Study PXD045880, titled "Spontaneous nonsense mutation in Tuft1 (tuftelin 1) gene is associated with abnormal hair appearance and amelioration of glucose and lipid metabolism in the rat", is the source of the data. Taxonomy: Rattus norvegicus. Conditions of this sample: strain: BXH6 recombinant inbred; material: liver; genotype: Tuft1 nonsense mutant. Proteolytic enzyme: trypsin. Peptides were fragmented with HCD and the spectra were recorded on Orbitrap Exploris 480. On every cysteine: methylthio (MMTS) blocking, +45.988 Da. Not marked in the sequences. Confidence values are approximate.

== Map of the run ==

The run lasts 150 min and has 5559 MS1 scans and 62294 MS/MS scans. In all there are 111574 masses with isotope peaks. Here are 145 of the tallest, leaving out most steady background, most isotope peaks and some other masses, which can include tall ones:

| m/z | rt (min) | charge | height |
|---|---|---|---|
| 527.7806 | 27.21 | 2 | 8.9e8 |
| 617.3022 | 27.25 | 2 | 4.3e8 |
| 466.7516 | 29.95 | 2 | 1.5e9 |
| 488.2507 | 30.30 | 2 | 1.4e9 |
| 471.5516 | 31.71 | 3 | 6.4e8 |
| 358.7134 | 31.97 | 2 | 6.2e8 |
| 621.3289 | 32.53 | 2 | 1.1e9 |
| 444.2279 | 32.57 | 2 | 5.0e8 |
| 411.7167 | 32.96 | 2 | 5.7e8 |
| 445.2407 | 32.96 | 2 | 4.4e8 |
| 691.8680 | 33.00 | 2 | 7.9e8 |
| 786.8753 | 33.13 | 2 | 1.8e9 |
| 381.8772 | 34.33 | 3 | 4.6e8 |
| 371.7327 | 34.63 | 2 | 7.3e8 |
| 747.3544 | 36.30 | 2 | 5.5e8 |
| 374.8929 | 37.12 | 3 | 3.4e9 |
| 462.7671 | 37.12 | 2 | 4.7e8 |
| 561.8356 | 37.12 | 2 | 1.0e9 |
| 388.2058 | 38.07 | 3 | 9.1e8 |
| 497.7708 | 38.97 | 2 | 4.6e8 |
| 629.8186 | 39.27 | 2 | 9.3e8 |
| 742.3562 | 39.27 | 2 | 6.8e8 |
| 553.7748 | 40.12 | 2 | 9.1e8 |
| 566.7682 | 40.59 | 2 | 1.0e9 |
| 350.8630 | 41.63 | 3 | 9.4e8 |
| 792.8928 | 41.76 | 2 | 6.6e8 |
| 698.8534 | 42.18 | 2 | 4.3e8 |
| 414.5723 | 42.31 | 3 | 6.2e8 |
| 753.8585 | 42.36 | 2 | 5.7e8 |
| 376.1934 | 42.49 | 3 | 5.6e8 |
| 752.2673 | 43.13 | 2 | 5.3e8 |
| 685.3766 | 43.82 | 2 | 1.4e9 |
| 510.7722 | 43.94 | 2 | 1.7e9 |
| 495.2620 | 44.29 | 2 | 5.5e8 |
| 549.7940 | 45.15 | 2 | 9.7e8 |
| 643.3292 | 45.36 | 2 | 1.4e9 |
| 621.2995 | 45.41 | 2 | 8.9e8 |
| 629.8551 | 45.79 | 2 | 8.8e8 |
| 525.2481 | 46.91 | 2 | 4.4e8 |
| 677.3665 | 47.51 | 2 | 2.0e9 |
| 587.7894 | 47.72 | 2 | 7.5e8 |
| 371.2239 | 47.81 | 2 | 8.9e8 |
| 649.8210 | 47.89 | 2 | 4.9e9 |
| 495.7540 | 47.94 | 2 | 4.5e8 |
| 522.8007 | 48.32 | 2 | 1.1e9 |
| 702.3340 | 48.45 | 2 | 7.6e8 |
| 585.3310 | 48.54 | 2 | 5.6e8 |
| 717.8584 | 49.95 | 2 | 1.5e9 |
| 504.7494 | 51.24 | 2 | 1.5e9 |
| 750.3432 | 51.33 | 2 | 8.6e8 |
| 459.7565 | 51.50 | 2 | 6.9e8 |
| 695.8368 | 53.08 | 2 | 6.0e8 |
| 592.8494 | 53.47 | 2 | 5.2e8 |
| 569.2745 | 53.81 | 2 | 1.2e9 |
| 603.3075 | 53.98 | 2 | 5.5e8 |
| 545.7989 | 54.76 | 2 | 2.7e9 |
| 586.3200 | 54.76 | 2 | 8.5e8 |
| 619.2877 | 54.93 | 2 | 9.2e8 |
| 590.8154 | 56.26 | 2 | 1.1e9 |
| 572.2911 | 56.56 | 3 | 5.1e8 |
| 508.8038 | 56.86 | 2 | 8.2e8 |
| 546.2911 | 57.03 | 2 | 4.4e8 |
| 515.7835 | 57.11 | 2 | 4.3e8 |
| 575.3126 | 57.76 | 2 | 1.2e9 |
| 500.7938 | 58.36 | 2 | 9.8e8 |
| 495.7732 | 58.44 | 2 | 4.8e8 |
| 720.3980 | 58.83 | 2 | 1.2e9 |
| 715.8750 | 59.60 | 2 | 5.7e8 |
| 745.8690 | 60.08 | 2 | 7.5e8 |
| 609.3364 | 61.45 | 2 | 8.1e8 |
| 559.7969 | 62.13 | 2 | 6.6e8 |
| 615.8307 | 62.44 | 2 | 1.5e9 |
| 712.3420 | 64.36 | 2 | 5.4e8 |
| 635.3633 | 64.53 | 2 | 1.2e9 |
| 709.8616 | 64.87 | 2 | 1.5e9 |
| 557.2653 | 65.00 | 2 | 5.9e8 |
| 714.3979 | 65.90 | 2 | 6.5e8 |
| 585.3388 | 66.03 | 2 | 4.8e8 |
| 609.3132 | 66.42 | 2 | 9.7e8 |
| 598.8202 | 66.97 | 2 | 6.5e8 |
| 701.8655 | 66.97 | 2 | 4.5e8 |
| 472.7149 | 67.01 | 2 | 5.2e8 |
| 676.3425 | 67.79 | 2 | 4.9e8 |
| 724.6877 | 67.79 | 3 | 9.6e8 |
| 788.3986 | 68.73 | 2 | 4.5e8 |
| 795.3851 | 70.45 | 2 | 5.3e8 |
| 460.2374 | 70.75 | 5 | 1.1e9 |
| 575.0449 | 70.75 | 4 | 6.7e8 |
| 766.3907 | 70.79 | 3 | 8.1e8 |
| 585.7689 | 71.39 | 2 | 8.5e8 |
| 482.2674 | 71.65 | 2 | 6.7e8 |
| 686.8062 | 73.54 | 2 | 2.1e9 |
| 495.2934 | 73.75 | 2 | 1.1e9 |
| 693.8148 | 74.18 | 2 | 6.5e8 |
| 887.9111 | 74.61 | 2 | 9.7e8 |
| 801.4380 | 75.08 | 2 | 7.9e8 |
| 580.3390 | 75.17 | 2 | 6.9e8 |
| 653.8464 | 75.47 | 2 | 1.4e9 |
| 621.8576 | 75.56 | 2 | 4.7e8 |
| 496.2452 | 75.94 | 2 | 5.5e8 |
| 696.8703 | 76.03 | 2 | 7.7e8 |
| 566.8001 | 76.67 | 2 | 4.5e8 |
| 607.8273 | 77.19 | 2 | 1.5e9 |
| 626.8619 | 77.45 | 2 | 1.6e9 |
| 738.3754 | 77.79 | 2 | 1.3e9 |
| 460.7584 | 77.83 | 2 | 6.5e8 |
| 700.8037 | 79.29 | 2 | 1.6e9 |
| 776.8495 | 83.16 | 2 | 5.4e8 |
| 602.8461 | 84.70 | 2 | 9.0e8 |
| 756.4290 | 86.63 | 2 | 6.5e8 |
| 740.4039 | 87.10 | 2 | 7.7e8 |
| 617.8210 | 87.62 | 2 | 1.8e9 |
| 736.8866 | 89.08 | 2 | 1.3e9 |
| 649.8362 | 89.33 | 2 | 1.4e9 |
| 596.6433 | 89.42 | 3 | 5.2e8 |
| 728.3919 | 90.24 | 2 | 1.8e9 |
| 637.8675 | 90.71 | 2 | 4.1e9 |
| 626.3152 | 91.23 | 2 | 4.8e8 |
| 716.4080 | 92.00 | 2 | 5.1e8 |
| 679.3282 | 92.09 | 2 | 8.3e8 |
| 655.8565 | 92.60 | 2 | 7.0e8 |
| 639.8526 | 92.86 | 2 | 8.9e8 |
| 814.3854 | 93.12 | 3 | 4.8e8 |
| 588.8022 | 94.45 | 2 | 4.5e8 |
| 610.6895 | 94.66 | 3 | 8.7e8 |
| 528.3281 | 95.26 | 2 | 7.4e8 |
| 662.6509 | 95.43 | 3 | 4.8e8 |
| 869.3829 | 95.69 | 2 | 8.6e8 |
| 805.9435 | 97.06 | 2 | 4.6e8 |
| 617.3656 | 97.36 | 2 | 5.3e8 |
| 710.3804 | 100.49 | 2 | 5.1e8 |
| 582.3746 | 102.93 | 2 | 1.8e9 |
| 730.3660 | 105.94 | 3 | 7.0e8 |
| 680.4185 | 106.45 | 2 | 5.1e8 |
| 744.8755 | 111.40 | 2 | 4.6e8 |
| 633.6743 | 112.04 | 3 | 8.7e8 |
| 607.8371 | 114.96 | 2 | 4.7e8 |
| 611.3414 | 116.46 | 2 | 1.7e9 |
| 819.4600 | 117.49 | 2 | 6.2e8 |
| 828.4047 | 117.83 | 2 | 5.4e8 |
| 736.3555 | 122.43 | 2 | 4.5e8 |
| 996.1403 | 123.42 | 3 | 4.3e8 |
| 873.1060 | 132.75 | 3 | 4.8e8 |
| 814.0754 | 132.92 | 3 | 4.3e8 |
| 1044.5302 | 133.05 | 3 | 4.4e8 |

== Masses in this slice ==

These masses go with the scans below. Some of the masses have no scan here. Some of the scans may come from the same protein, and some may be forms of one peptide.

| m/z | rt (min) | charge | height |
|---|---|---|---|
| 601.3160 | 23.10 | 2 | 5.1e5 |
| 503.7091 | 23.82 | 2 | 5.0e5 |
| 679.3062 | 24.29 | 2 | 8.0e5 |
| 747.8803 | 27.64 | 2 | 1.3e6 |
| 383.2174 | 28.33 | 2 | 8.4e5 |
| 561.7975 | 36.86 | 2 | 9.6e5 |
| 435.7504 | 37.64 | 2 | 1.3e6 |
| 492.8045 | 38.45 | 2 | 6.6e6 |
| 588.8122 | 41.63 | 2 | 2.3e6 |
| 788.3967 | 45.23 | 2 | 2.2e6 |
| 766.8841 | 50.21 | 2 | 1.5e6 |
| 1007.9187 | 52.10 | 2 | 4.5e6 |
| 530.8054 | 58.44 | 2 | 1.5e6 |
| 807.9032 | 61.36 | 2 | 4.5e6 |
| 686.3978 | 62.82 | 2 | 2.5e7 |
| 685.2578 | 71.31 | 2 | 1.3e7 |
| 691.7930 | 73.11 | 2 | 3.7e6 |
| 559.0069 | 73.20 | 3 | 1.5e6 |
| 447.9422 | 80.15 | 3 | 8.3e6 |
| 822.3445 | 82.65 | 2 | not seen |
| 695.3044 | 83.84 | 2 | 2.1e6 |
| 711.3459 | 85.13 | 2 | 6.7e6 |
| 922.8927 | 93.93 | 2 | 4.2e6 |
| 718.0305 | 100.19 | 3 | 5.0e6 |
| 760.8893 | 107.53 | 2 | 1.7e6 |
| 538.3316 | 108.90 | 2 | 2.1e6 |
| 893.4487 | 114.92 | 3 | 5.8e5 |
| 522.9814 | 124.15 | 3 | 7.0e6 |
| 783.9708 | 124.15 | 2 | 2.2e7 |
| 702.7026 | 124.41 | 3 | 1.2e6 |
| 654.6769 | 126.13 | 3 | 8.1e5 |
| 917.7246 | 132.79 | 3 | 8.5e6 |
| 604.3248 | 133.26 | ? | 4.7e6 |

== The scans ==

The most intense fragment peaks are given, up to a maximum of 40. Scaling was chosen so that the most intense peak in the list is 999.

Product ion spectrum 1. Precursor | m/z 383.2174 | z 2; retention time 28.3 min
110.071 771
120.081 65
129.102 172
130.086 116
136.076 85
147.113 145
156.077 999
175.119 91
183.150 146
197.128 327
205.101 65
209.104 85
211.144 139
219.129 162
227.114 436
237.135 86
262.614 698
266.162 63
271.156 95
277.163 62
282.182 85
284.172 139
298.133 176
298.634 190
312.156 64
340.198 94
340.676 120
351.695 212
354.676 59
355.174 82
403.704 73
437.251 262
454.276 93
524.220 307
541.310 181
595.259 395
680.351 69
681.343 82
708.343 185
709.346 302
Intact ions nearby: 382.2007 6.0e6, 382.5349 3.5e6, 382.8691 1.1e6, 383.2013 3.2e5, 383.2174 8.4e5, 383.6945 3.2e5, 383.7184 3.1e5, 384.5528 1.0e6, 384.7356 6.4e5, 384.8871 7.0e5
Sequence: (pyro)-QISAVHK [strong, 95%]
Protein: Coiled-coil domain-containing protein 93 (Ccdc93, Q5BJT7)
Marked peaks: H immonium (110.071), y1-18 (129.102), y1-17 (130.086), y1 (147.113), a2 (197.128), y4-17(2+) (219.129), y2-18 (266.162), y5(2+) (271.156), y2 (284.172), b3 (312.156), y4-17 (437.251), y4 (454.276), y5 (541.310)

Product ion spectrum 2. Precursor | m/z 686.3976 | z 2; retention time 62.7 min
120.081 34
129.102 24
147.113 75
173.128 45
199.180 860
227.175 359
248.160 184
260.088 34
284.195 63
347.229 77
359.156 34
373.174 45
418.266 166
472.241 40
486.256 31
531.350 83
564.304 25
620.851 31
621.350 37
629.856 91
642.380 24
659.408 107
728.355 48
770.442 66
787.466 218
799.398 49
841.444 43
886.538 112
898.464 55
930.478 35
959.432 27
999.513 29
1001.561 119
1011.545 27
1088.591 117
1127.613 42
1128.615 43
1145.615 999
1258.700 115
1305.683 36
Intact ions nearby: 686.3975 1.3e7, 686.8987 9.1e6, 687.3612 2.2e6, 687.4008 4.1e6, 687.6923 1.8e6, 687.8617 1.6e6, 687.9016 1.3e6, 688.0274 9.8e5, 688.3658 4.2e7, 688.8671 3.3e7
Sequence: ILGSDVQQIAVTK [very strong, 99%]
Protein: Plasminogen (Plg, Q01177)
Marked peaks: y1-18 (129.102), y1 (147.113), a2 (199.180), b2 (227.175), y2 (248.160), GSD internal (260.088), b3 (284.195), y3 (347.229), GSDV internal (359.156), LGSD internal (373.174), y4 (418.266), b5 (486.256), y5 (531.350), y11-18(2+) (564.304), y12-18(2+) (620.851), y12-18(2+) isotope (621.350), y12(2+) (629.856), y6-17 (642.380), y6 (659.408), y7-17 (770.442), y7 (787.466), b8 (841.444), y8 (886.538), y9 (1001.561), y10 (1088.591), y11-18 (1127.613), y11-18 isotope (1128.615), y11 (1145.615), y12 (1258.700)

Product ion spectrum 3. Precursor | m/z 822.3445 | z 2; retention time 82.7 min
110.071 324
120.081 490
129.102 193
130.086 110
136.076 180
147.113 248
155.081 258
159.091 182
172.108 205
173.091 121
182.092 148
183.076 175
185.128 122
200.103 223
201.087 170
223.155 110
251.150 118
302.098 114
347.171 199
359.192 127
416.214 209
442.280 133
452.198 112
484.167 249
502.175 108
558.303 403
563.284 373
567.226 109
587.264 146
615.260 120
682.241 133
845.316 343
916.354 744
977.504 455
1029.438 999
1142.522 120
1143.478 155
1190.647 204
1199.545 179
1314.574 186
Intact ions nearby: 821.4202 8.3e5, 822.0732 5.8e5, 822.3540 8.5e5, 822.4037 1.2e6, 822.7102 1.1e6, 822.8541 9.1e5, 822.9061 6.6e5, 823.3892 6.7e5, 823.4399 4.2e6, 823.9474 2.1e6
Sequence: EAEDGIIAYDDCGVK [strong, 90%]
Protein: Cold shock domain-containing protein E1 (Csde1, P18395)
Marked peaks: y1-18 (129.102), y1-17 (130.086), Y immonium (136.076), y1 (147.113), a2 (173.091), b2-18 (183.076), IA internal (185.128), b2 (201.087), EDG internal (302.098), y4 (452.198), b5-18 (484.167), b5 (502.175), y5 (567.226), a6 (587.264), b6 (615.260), y7 (845.316), y8 (916.354), y9 (1029.438), y10 (1142.522), y11 (1199.545), y12 (1314.574)

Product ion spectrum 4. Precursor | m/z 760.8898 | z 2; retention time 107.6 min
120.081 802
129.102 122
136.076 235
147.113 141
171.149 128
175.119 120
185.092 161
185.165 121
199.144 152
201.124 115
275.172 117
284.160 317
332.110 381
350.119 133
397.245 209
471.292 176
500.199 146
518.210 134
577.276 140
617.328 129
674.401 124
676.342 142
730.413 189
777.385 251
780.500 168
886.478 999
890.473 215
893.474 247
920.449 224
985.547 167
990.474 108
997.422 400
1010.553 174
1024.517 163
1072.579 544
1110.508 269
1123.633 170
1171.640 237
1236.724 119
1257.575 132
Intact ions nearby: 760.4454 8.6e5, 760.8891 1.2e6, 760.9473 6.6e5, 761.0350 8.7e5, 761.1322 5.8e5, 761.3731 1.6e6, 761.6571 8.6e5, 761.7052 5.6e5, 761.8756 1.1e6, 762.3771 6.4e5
Sequence: CTVVSVPDSLLWR [very strong, 99%]
Protein: Potassium channel tetramerization domain containing 12 (Kctd12, A0A8I5Y7I2)
Marked peaks: y1 (175.119), SVP internal (284.160), b3-18 (332.110), b3 (350.119), b5-18 (518.210), y5 (674.401), y7 (886.478), y8 (985.547), y9 (1072.579), y10 (1171.640)

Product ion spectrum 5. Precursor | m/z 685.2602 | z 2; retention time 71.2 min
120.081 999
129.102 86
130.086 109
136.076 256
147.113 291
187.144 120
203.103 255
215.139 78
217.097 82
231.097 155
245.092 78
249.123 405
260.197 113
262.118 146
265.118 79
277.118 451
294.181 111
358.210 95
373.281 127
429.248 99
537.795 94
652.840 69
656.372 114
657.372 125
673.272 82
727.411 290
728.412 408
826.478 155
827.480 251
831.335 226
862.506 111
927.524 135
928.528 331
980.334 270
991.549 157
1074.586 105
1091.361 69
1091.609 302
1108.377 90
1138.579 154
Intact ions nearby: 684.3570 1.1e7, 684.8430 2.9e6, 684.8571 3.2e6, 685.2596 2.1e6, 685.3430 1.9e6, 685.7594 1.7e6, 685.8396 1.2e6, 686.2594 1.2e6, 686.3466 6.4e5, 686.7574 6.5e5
Sequence: FNQCGTCTEFK [very strong, 99%]
Protein: Cathepsin Z (Ctsz, Q9R1T3)
Marked peaks: F immonium (120.081), y1-18 (129.102), y1-17 (130.086), y1 (147.113), b2-17 (245.092), b2 (262.118), y2 (294.181), y5 (673.272), y7 (831.335), y8 (980.334), y9-17 (1091.361)
Likely interfering peptide: TEM(ox)ENEFVLIK (2+, m/z 684.84): b2 (231.097), y2 (260.197), y3 (373.281), y7 (862.506), y8 (991.549), y9 (1138.579)

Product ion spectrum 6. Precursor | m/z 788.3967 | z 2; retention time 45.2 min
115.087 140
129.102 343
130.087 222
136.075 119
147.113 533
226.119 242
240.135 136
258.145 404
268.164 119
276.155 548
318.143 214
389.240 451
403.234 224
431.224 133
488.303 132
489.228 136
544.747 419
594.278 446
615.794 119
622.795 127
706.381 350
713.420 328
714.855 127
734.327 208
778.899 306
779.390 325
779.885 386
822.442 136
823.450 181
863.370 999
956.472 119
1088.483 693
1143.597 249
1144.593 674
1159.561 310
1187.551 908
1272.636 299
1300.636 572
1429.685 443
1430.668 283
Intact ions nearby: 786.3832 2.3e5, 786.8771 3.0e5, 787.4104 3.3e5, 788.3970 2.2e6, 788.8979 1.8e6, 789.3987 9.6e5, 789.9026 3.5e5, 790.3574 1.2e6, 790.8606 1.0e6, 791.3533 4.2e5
Sequence: RYGPMEEPQVIEK [very strong, 99%]
Protein: Phospholipid hydroperoxide glutathione peroxidase (Gpx4, P36970)
Marked peaks: y1-18 (129.102), y1-17 (130.087), Y immonium (136.075), y1 (147.113), PQ internal (226.119), y2-18 (258.145), y2 (276.155), YGP internal (318.143), y3 (389.240), y4 (488.303), b9(2+) (544.747), b10(2+) (594.278), y6 (713.420), b6 (734.327), p-18(2+) (779.390), p-17(2+) (779.885), b7 (863.370), b9 (1088.483), a10 (1159.561), b10 (1187.551), a11 (1272.636), b11 (1300.636), b12 (1429.685)

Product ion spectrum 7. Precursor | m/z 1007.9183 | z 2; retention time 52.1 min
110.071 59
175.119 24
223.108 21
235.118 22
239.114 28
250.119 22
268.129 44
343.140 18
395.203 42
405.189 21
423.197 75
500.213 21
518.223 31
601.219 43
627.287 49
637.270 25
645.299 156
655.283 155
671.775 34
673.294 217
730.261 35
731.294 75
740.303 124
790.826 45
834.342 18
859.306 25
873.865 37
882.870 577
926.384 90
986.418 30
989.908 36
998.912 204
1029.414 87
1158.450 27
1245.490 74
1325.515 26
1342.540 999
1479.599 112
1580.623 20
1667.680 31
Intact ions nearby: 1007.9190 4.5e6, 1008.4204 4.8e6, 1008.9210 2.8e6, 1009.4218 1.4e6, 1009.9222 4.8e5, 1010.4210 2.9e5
Sequence: YSPSTHPSEGLEENYCR [very strong, 99%]
Protein: Plasminogen (Plg, Q01177)
Marked peaks: H immonium (110.071), y1 (175.119), a2 (223.108), HP internal (235.118), TH internal (239.114), PSTH internal (423.197), b5-18 (518.223), y4 (601.219), a6 (645.299), b6-18 (655.283), y11(2+) (671.775), b6 (673.294), y5 (730.261), y12-18(2+) (731.294), y12(2+) (740.303), y13(2+) (790.826), y14(2+) (834.342), y6 (859.306), y15-18(2+) (873.865), y15(2+) (882.870), y16(2+) (926.384), b9 (986.418), p-18(2+) (998.912), y8 (1029.414), y9 (1158.450), y10 (1245.490), y11-17 (1325.515), y11 (1342.540), y12 (1479.599), y14 (1667.680)

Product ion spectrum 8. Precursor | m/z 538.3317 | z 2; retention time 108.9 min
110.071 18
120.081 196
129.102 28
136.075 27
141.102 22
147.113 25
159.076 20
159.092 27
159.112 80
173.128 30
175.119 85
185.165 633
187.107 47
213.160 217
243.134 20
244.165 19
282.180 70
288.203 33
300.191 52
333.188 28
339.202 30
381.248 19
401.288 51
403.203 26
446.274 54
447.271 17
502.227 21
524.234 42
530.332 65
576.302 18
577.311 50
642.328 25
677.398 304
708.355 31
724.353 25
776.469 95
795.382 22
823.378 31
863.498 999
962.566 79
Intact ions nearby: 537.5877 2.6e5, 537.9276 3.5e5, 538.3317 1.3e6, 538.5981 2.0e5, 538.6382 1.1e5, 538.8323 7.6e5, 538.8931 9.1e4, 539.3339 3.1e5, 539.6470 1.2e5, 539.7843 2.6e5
Sequence: LVSVFELLR [very strong, 99%]
Protein: Solute carrier family 2 member 9 (Slc2a9, A0A8I6AVN8)
Marked peaks: F immonium (120.081), VS-28 internal (159.112), y1 (175.119), a2 (185.165), VS internal (187.107), b2 (213.160), EL internal (243.134), b3-18 (282.180), y2 (288.203), b3 (300.191), y5(2+) (339.202), b4-18 (381.248), y3 (401.288), y4 (530.332), y5 (677.398), y6 (776.469), y7 (863.498), y8 (962.566)

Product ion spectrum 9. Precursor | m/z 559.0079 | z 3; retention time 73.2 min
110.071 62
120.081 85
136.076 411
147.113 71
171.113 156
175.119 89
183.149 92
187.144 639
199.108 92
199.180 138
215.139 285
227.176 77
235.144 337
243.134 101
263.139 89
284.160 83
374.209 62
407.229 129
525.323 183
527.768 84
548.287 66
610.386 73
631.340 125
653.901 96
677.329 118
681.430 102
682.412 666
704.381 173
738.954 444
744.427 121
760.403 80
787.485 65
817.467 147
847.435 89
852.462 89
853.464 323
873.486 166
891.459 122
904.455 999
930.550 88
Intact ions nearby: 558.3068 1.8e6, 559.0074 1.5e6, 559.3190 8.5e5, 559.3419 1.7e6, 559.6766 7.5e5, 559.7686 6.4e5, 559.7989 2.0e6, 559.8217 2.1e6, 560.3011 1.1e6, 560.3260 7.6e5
Sequence: TPLGSALLRPNPVLAR [strong, 90%]
Protein: NF-kappa-B inhibitor beta (Nfkbib, Q9JIA3)
Marked peaks: a2 (171.113), y1 (175.119), b2 (199.108), y15(3+) (525.323), y11(2+) (610.386), y12(2+) (653.901), y13(2+) (682.412), y14(2+) (738.954), y15(2+) (787.485)

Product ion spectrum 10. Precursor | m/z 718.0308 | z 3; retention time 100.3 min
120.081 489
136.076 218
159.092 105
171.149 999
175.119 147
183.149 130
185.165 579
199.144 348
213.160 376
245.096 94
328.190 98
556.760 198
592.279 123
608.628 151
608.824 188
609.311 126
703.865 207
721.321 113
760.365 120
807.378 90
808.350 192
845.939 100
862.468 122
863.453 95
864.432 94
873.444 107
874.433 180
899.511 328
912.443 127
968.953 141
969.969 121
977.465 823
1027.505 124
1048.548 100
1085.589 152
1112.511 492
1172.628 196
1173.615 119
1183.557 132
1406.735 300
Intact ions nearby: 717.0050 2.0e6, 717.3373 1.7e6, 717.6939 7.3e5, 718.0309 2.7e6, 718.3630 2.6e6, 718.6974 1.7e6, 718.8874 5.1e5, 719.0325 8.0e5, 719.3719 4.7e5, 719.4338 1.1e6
Sequence: VVGGCVANPHSWPWQISLR [strong, 90%]
Protein: Plasminogen (Plg, Q01177)
Marked peaks: W immonium (159.092), a2 (171.149), y1 (175.119), b2 (199.144), y11(2+) (703.865), y14(2+) (845.939), y7 (899.511), y17-17(2+) (968.953), y17(2+) (977.465), y8 (1085.589), y9 (1172.628), y11 (1406.735)

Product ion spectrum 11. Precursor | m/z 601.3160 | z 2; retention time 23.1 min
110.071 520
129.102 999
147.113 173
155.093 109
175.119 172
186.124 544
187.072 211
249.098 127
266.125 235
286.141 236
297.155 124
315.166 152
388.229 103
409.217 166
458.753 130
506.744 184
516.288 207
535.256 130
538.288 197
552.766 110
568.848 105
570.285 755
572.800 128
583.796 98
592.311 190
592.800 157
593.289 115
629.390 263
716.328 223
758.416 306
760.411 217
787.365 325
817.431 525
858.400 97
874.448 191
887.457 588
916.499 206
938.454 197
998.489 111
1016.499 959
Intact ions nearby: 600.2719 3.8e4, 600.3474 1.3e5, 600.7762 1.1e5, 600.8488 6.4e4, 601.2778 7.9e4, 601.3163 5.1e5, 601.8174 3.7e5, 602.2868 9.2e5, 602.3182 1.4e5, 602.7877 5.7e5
Sequence: GKEEELQNVR [very strong, 99%]
Protein: GRIP1-associated protein 1 (Gripap1, Q9JHZ4)
Marked peaks: y1 (175.119), b2 (186.124), b3-18 (297.155), b3 (315.166), y3 (388.229), y4 (516.288), y9(2+) (572.800), p-18(2+) (592.311), p-17(2+) (592.800), y6 (758.416), y7 (887.457), y8-18 (998.489), y8 (1016.499)
Likely interfering peptide: EGVVGPELHHK (2+, m/z 601.32): y1 (147.113), b2 (187.072), b3 (286.141), y6 (760.411), y7 (817.431), y8 (916.499)

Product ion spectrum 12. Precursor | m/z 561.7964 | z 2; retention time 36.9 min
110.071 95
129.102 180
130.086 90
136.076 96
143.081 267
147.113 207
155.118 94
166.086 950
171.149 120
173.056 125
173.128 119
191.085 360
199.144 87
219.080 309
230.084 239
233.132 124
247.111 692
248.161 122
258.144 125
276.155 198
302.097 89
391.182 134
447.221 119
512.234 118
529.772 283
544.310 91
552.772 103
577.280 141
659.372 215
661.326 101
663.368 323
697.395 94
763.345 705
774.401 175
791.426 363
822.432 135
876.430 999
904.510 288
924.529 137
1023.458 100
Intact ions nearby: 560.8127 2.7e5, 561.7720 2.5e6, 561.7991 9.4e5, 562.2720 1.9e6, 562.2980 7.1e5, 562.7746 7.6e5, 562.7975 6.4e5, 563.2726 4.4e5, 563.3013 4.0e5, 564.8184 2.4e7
Sequence: SMIQSNTLTK [very strong, 99%]
Protein: Serine/threonine-protein kinase MRCK beta (Cdc42bpb, Q7TT49)
Marked peaks: y1-18 (129.102), y1-17 (130.086), y1 (147.113), a2 (191.085), b2 (219.080), y2 (248.161), y6 (663.368), y7-17 (774.401), y7 (791.426), y8 (904.510)

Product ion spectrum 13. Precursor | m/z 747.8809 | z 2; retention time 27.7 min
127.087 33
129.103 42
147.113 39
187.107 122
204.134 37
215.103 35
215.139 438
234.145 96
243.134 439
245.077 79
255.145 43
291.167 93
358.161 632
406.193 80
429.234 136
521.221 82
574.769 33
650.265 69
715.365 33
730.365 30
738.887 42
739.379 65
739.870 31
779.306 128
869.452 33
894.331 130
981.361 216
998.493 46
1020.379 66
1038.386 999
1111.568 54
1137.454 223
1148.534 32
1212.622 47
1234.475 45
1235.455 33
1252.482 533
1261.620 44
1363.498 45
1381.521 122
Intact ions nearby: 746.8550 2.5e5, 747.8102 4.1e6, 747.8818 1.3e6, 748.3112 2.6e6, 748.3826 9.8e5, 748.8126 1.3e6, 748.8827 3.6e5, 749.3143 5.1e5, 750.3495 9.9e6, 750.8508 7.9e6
Sequence: GPGATLEHQQEISK [strong, 90%]
Protein: Serine/threonine-protein kinase MRCK beta (Cdc42bpb, Q7TT49)
Marked peaks: a2 (127.087), y1-18 (129.103), y1 (147.113), y2 (234.145), b11(2+) (574.769), y6-17 (715.365), y7 (869.452), y8 (998.493), y9 (1111.568), b11 (1148.534), y10 (1212.622), b12 (1261.620)
Likely interfering peptide: IEDVGSDEEDDSGK (2+, m/z 747.81): y2 (204.134), b2 (243.134), y3 (291.167), b3 (358.161), y4 (406.193), y5 (521.221), y6 (650.265), y7 (779.306), y8 (894.331), y9 (981.361), y10 (1038.386), y11 (1137.454), y12 (1252.482), y13 (1381.521)

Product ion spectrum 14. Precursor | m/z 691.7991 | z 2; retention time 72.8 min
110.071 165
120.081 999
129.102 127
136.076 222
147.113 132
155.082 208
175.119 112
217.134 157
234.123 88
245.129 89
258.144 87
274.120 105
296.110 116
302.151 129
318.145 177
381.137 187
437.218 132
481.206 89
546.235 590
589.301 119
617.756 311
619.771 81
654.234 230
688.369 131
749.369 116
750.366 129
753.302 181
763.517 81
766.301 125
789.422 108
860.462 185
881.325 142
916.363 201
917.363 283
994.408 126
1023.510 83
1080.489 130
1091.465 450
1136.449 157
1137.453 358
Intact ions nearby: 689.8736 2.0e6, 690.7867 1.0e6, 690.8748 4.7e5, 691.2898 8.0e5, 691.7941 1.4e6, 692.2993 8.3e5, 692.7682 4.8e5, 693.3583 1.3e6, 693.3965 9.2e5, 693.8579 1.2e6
Sequence: GSFPLDHFGECK [very strong, 99%]
Protein: Cytochrome c oxidase assembly protein COX19 (RGD1305631_predicted, A6K1W4)
Marked peaks: H immonium (110.071), F immonium (120.081), y1-18 (129.102), y1 (147.113), b3-18 (274.120), y2 (296.110), y9(2+) (546.235), y10(2+) (619.771), y6 (766.301), y7 (881.325), y8 (994.408), y9 (1091.465)

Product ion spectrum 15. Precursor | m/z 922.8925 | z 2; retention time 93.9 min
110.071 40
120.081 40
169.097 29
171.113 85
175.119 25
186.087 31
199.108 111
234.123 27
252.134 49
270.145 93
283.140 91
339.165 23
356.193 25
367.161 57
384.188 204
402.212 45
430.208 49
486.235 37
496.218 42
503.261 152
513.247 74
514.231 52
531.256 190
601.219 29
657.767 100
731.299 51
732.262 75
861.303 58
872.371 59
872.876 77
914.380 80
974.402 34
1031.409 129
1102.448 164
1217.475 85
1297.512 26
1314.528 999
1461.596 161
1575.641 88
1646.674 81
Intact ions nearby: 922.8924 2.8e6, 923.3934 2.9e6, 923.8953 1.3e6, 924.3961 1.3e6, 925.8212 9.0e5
Sequence: TPANFPDAGLEMNYCR [very strong, 99%]
Protein: Plasminogen (Plg, Q01177)
Marked peaks: F immonium (120.081), PA internal (169.097), a2 (171.113), y1 (175.119), AN internal (186.087), b2 (199.108), b3-18 (252.134), b3 (270.145), PAN internal (283.140), a4 (356.193), b4-17 (367.161), b4 (384.188), PANF internal (430.208), a5 (503.261), b5-18 (513.247), b5-17 (514.231), b5 (531.256), y4 (601.219), y11(2+) (657.767), y12(2+) (731.299), y5 (732.262), y6 (861.303), y15(2+) (872.371), y15(2+) isotope (872.876), p-17(2+) (914.380), y8 (1031.409), y9 (1102.448), y10 (1217.475), y11-17 (1297.512), y11 (1314.528), y12 (1461.596), y13 (1575.641), y14 (1646.674)

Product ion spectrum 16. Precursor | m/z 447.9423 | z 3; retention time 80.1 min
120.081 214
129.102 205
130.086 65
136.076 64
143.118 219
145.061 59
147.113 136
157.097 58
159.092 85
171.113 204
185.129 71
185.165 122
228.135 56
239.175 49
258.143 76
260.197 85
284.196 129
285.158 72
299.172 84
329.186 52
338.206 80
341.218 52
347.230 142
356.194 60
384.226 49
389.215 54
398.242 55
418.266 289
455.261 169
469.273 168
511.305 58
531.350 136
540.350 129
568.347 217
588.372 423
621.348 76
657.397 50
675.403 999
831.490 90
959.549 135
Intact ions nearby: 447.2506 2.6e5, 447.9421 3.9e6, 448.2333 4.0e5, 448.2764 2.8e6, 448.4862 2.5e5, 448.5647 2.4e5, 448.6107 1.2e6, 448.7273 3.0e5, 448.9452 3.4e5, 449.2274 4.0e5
Sequence: VAIVGAGVSGLASIK [very strong, 99%]
Protein: Flavin-containing monooxygenase 1 (Fmo1, P36365)
Marked peaks: y1-18 (129.102), y1-17 (130.086), a2 (143.118), SG internal (145.061), y1 (147.113), VG internal (157.097), b2 (171.113), AI internal (185.129), VGA internal (228.135), SGL internal (258.143), y2 (260.197), b3 (284.196), VGAG internal (285.158), y7(2+) (338.206), AIVG internal (341.218), y3 (347.230), y4 (418.266), y5 (531.350), a7 (540.350), b7 (568.347), y6 (588.372), y7-18 (657.397), y7 (675.403), y9 (831.490), y11 (959.549)

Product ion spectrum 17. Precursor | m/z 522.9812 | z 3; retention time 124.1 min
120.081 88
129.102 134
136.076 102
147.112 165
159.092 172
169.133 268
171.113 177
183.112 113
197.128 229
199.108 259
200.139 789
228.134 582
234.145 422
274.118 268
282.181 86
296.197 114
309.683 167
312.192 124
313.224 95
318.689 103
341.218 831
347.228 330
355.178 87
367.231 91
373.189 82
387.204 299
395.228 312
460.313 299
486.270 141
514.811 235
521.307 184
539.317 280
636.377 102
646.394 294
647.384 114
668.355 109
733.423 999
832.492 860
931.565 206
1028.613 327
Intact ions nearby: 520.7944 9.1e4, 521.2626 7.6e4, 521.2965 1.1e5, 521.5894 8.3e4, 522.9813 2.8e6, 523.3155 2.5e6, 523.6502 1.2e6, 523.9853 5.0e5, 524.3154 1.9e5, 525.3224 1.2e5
Sequence: NLLPTPVVSWLISK [very strong, 99%]
Protein: Flavin-containing monooxygenase 1 (Fmo1, P36365)
Marked peaks: y1-18 (129.102), y1 (147.112), W immonium (159.092), PV-28 internal (169.133), PT-28 internal (171.113), PV internal (197.128), PT internal (199.108), a2 (200.139), b2 (228.134), y2 (234.145), SW internal (274.118), PVV internal (296.197), LPT internal (312.192), a3 (313.224), b3 (341.218), y3 (347.228), VSW-18 internal (355.178), VSW internal (373.189), SWL internal (387.204), PTPV internal (395.228), y4 (460.313), VSWL internal (486.270), y9(2+) (514.811), b5-18 (521.307), b5 (539.317), b6 (636.377), y5 (646.394), y6 (733.423), y7 (832.492), y8 (931.565), y9 (1028.613)

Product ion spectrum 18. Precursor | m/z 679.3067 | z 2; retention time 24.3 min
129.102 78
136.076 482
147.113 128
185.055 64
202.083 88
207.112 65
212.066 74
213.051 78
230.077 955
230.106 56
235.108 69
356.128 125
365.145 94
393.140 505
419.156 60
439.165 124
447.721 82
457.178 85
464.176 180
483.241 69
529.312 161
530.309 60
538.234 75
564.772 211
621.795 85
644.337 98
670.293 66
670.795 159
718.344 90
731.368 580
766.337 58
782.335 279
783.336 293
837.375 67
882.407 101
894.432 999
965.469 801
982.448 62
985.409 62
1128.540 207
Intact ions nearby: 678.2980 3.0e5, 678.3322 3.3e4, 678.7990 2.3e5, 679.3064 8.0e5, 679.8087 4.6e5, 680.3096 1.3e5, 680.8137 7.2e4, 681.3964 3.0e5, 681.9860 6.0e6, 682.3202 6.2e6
Sequence: DNYAYSDRPEK [very strong, 99%]
Protein: Protein transport protein sec16 (Sec16a, A0A8I5ZTA3)
Marked peaks: y1-18 (129.102), Y immonium (136.076), y1 (147.113), a2 (202.083), YA-28 internal (207.112), b2-18 (212.066), b2-17 (213.051), b2 (230.077), YA internal (235.108), a3 (365.145), b3 (393.140), y7(2+) (447.721), b4 (464.176), y8(2+) (483.241), y4 (529.312), y9(2+) (564.772), y10(2+) (621.795), y5 (644.337), p-18(2+) (670.293), p-17(2+) (670.795), y6 (731.368), y7 (894.432), y8 (965.469), b8 (985.409), y9 (1128.540)

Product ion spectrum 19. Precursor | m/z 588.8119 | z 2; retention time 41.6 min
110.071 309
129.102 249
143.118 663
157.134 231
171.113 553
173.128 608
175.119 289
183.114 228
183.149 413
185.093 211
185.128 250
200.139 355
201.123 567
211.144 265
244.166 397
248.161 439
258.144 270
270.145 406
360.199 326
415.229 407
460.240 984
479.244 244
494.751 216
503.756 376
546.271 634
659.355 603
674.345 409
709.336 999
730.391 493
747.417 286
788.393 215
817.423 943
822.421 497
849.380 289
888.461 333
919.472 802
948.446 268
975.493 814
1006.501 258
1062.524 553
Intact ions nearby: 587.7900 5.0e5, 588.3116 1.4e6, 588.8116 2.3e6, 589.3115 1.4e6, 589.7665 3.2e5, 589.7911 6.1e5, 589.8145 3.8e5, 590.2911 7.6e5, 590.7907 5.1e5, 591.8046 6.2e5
Sequence: GLSPLSSTADTK [strong, 90%]
Protein: Apoptotic chromatin condensation inducer in the nucleus (Acin1, E9PST5)
Marked peaks: y1-18 (129.102), a2 (143.118), b2 (171.113), y2 (248.161), b3 (258.144), y9(2+) (460.240), y10-18(2+) (494.751), y10(2+) (503.756), y7 (709.336), y8 (822.421), y9 (919.472), y10 (1006.501)

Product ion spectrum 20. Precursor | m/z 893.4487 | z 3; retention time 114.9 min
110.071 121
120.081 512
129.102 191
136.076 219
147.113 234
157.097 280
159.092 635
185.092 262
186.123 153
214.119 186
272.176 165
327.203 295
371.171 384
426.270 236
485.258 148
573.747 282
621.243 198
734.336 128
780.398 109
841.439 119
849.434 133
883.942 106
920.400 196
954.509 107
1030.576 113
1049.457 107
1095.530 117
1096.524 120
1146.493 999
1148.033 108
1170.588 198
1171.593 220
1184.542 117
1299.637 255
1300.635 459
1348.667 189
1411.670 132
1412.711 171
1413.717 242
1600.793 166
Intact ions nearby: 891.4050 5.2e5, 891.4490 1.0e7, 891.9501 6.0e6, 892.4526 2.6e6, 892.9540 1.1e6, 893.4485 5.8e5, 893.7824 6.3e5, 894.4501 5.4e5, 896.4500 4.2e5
Sequence: NVLVIGTTGSQTTFLPEGELPECAR [strong, 90%]
Protein: DNA damage inducible 1 homolog 2 (Ddi2, A0A8I5Y0Y2)
Marked peaks: F immonium (120.081), a2 (186.123), b2 (214.119), b3 (327.203), b4 (426.270), y10(2+) (573.747), y5 (621.243), y6 (734.336), y8 (920.400), y9 (1049.457), y10 (1146.493)

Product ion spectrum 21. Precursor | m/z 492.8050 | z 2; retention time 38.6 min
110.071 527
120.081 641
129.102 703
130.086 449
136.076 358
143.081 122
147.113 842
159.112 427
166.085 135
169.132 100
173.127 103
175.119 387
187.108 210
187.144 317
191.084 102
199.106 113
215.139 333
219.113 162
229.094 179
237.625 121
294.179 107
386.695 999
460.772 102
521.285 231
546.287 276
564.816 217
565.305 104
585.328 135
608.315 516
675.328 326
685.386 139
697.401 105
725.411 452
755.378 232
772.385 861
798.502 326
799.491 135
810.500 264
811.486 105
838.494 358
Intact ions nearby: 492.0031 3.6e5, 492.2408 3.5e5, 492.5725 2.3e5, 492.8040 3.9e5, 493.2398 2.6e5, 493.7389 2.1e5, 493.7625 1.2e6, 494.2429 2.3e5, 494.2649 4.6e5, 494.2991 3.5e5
Sequence: SVVRPWIK [strong, 90%]
Protein: Histidine ammonia-lyase (Hal, P21213)
Marked peaks: y1-18 (129.102), y1-17 (130.086), y1 (147.113), a2 (159.112), b2 (187.108), b6 (725.411), y6 (798.502), a7 (810.500), b7 (838.494)

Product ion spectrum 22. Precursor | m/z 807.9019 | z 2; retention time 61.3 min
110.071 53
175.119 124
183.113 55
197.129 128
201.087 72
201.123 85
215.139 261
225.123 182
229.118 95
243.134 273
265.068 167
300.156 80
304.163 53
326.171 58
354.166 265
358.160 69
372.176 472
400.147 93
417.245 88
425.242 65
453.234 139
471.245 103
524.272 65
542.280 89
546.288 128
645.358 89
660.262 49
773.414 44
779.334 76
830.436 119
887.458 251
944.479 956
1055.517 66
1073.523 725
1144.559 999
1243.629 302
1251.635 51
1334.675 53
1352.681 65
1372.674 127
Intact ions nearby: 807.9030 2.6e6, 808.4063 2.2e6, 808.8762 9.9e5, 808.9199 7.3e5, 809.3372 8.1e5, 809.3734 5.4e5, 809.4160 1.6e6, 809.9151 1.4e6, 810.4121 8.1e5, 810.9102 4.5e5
Sequence: ELEVAEGGGQVELER [very strong, 99%]
Protein: Hsp90 co-chaperone Cdc37 (Cdc37, Q63692)
Marked peaks: y1 (175.119), AE internal (201.087), EV-28 internal (201.123), a2 (215.139), b2-18 (225.123), EV internal (229.118), b2 (243.134), EVA internal (300.156), y2 (304.163), b3-18 (354.166), b3 (372.176), y3 (417.245), b4-18 (453.234), b4 (471.245), b5-18 (524.272), b5 (542.280), y4 (546.288), y5 (645.358), y6 (773.414), y7 (830.436), y8 (887.458), y9 (944.479), y10-18 (1055.517), y10 (1073.523), y11 (1144.559), y12 (1243.629), y13 (1372.674)

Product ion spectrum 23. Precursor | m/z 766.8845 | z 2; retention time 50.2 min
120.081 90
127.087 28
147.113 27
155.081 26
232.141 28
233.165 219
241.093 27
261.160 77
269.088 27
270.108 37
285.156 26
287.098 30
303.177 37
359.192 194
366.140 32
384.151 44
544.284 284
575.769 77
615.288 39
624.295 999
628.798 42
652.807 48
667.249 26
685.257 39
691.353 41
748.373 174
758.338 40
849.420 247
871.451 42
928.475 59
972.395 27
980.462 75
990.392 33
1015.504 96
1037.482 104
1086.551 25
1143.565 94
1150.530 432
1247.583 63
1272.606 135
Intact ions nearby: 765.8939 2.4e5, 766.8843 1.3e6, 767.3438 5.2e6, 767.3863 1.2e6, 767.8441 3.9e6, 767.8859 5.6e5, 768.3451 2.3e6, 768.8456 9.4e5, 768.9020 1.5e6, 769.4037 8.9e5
Sequence: FIEGASGPQSSIPDK [very strong, 99%]
Protein: Sodium-dependent phosphate transport protein 2B (Slc34a2, Q9JJ09)
Marked peaks: F immonium (120.081), y1 (147.113), a2 (233.165), b2 (261.160), y3 (359.192), y8 (871.451), y9 (928.475), y10 (1015.504), y11 (1086.551), y12 (1143.565), y13 (1272.606)

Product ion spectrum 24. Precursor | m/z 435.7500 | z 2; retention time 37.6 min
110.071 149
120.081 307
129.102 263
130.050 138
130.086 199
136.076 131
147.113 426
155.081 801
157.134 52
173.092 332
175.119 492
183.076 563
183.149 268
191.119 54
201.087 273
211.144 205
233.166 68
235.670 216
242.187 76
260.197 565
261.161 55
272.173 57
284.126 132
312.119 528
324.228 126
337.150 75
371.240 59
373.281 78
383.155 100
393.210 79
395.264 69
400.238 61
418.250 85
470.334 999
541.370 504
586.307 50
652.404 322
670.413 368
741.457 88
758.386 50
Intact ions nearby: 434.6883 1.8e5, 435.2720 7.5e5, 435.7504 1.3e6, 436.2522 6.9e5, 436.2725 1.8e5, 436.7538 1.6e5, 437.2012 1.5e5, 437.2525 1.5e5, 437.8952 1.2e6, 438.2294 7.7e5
Sequence: EAEAPILK [very strong, 99%]
Protein: Apoptotic chromatin condensation inducer in the nucleus (Acin1, E9PST5)
Marked peaks: y1-18 (129.102), y1-17 (130.086), y1 (147.113), a2 (173.092), b2-18 (183.076), PI-28 internal (183.149), b2 (201.087), PI internal (211.144), y4(2+) (235.670), y2-18 (242.187), y2 (260.197), b3-18 (312.119), PIL internal (324.228), y3 (373.281), b4-18 (383.155), APIL internal (395.264), y4 (470.334), y5 (541.370), y6-18 (652.404), y6 (670.413), y7 (741.457)

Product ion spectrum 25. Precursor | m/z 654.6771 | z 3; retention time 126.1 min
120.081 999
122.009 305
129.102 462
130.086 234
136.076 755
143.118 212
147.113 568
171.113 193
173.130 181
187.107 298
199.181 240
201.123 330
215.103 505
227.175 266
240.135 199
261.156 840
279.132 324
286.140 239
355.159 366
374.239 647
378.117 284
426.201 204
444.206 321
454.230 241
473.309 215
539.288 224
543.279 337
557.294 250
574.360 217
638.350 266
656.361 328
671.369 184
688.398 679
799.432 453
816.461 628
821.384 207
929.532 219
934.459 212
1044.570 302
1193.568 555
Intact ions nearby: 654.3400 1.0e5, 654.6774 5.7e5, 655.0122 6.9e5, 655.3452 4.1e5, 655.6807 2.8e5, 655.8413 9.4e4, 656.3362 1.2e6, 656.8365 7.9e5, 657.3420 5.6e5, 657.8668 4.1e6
Sequence: VDASVALLCDIQNTVINK [very strong, 99%]
Protein: Short/branched chain specific acyl-CoA dehydrogenase, mitochondrial (Acadsb, P70584)
Marked peaks: y1-18 (129.102), y1-17 (130.086), VA-28 internal (143.118), y1 (147.113), VA internal (171.113), TV-28 internal (173.130), a2 (187.107), LL-28 internal (199.181), TV internal (201.123), b2 (215.103), LL internal (227.175), y2 (261.156), b3 (286.140), b4-18 (355.159), y3 (374.239), LCD internal (378.117), b5-18 (454.230), y4 (473.309), b6 (543.279), y5 (574.360), b7-18 (638.350), b7 (656.361), y6-17 (671.369), y6 (688.398), y7-17 (799.432), y7 (816.461), y8 (929.532), y9 (1044.570), y10 (1193.568)

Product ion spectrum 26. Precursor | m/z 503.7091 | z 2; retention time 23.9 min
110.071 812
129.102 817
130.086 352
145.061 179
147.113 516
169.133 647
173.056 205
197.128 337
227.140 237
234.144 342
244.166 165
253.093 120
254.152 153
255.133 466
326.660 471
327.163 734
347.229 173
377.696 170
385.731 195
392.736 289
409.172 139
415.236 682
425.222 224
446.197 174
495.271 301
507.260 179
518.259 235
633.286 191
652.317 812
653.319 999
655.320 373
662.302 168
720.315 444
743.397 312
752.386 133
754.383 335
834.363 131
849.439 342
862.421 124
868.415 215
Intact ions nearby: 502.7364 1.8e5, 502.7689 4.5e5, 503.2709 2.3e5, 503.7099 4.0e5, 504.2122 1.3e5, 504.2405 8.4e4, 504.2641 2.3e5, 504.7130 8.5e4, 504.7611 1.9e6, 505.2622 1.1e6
Sequence: DGNSCHLSK [very strong, 99%]
Protein: Protein S100-A11 (S100a11, Q6B345)
Marked peaks: H immonium (110.071), y1-18 (129.102), y1-17 (130.086), a2 (145.061), y1 (147.113), b2 (173.056), y2 (234.144), y3 (347.229), y7-17(2+) (409.172), y8(2+) (446.197), y5 (633.286), y6 (720.315), y7 (834.363)

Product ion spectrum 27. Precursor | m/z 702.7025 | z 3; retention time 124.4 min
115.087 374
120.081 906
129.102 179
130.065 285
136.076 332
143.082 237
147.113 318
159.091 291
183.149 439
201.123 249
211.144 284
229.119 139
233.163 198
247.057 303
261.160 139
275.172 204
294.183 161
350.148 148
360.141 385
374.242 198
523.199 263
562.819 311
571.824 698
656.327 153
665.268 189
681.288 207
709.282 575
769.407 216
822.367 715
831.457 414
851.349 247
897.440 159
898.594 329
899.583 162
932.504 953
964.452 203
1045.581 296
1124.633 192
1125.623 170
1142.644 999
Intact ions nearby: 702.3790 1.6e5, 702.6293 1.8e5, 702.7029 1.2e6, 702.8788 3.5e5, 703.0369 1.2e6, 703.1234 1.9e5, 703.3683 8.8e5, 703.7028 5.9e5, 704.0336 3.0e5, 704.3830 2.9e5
Sequence: AAPCIYWLPLTESQIVQK [very strong, 99%]
Protein: Apoptotic chromatin condensation inducer in the nucleus (Acin1, E9PST5)
Marked peaks: a2 (115.087), y1-18 (129.102), Y immonium (136.076), b2 (143.082), y1 (147.113), W immonium (159.091), LP-28 internal (183.149), LP internal (211.144), PC internal (247.057), y2 (275.172), YW internal (350.148), PCI internal (360.141), y3 (374.242), y10-18(2+) (562.819), y10(2+) (571.824), PLTESQ internal (656.327), PCIYW internal (709.282), PCIYWL internal (822.367), y7 (831.457), y8 (932.504), y9 (1045.581), y10-18 (1124.633), y10-17 (1125.623), y10 (1142.644)

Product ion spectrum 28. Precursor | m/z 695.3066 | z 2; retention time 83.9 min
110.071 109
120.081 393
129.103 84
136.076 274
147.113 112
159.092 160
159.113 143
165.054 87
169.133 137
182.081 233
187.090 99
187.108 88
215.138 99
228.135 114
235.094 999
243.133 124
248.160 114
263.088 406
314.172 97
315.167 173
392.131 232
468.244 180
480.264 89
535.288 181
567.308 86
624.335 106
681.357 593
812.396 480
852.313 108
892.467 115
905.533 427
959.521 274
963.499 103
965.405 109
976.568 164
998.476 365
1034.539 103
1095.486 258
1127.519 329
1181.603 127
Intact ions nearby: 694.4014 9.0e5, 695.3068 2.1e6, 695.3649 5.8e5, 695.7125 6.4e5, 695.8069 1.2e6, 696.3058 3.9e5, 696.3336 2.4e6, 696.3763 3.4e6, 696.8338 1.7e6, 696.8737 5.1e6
Sequence: CIEWMGGVGYTK [very strong, 99%]
Protein: Short/branched chain specific acyl-CoA dehydrogenase, mitochondrial (Acadsb, P70584)
Marked peaks: y1-18 (129.103), Y immonium (136.076), y1 (147.113), W immonium (159.092), IE-28 internal (215.138), a2 (235.094), IE internal (243.133), y2 (248.160), b2 (263.088), b3 (392.131), y4 (468.244), y5 (567.308), y6 (624.335), y7 (681.357), y8 (812.396), y9 (998.476), y10 (1127.519)

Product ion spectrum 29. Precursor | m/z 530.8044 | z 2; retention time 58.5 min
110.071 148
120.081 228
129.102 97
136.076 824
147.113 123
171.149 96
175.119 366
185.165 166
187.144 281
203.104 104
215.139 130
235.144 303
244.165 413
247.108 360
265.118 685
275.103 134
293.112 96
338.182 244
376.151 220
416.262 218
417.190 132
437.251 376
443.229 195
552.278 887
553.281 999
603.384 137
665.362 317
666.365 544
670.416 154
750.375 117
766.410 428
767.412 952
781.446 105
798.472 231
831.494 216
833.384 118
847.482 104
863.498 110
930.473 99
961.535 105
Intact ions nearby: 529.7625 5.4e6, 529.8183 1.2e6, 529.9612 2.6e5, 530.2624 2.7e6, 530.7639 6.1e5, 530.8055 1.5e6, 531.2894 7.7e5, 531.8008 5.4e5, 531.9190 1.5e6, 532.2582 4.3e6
Sequence: VYQIELAPK [very strong, 99%]
Protein: Serine/threonine-protein kinase MRCK beta (Cdc42bpb, Q7TT49)
Marked peaks: y1-18 (129.102), Y immonium (136.076), y1 (147.113), a2 (235.144), y2 (244.165), y6 (670.416), y7-17 (781.446), y7 (798.472), y8 (961.535)
Likely interfering peptide: EYTLDVYR (2+, m/z 529.76): y1 (175.119), b2 (293.112), y2 (338.182), y3 (437.251), y4 (552.278), y5 (665.362), y6 (766.410)

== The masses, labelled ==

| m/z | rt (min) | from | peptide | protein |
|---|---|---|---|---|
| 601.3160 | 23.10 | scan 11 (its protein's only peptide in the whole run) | GKEEELQNVR | Gripap1 (rests on one peptide) |
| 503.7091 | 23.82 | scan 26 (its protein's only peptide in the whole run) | DGNSCHLSK | S100a11 (rests on one peptide) |
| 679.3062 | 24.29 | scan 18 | DNYAYSDRPEK | Sec16a |
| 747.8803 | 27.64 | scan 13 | GPGATLEHQQEISK | Cdc42bpb |
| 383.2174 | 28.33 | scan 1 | (pyro)-QISAVHK | Ccdc93 |
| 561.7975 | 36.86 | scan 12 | SMIQSNTLTK | Cdc42bpb |
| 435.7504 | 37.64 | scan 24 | EAEAPILK | Acin1 |
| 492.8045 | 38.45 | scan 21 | SVVRPWIK | Hal |
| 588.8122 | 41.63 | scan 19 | GLSPLSSTADTK | Acin1 |
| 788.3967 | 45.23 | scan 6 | RYGPMEEPQVIEK | Gpx4 |
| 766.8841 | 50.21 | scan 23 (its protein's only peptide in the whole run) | FIEGASGPQSSIPDK | Slc34a2 (rests on one peptide) |
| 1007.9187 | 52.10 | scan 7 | YSPSTHPSEGLEENYCR | Plg |
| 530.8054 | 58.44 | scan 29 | VYQIELAPK | Cdc42bpb |
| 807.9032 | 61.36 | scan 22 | ELEVAEGGGQVELER | Cdc37 |
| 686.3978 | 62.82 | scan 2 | ILGSDVQQIAVTK | Plg |
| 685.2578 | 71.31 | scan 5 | FNQCGTCTEFK | Ctsz |
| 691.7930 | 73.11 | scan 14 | GSFPLDHFGECK | Cytochrome c oxidase assembly protein COX19 (A6K1W4) |
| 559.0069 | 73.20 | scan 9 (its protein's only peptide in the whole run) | TPLGSALLRPNPVLAR | Nfkbib (rests on one peptide) |
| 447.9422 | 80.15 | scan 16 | VAIVGAGVSGLASIK | Fmo1 |
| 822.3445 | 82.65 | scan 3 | EAEDGIIAYDDCGVK | Csde1 |
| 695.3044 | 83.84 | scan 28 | CIEWMGGVGYTK | Acadsb |
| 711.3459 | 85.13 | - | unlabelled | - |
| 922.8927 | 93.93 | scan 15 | TPANFPDAGLEMNYCR | Plg |
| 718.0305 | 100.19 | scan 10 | VVGGCVANPHSWPWQISLR | Plg |
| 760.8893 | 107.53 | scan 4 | CTVVSVPDSLLWR | Kctd12 |
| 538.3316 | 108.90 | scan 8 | LVSVFELLR | Slc2a9 |
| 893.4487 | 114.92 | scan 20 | NVLVIGTTGSQTTFLPEGELPECAR | Ddi2 |
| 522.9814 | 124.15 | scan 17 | NLLPTPVVSWLISK | Fmo1 |
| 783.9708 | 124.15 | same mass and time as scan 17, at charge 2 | NLLPTPVVSWLISK | Fmo1 |
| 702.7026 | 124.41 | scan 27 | AAPCIYWLPLTESQIVQK | Acin1 |
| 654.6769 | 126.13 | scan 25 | VDASVALLCDIQNTVINK | Acadsb |
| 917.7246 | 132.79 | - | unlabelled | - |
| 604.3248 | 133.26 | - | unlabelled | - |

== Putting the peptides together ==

- Scans 2, 7, 10 and 15: 4 peptides of Plasminogen (Plg, Q01177). These scans cover residues 137-153, 411-426, 582-600 and 646-658 of its 812 residues.
- Scans 12, 13 and 29: 3 peptides of Serine/threonine-protein kinase MRCK beta (Cdc42bpb, Q7TT49). These scans cover residues 417-426, 672-685 and 1282-1290 of its 1713 residues.
- Scans 16 and 17: 2 peptides of Flavin-containing monooxygenase 1 (Fmo1, P36365). These scans cover residues 5-19 and 245-258 of its 532 residues.
- Scans 19, 24 and 27: 3 peptides of Apoptotic chromatin condensation inducer in the nucleus (Acin1, E9PST5). These scans cover residues 295-302, 477-488 and 1220-1237 of its 1339 residues.
- Scans 25 and 28: 2 peptides of Short/branched chain specific acyl-CoA dehydrogenase, mitochondrial (Acadsb, P70584). These scans cover residues 131-148 and 385-396 of its 432 residues.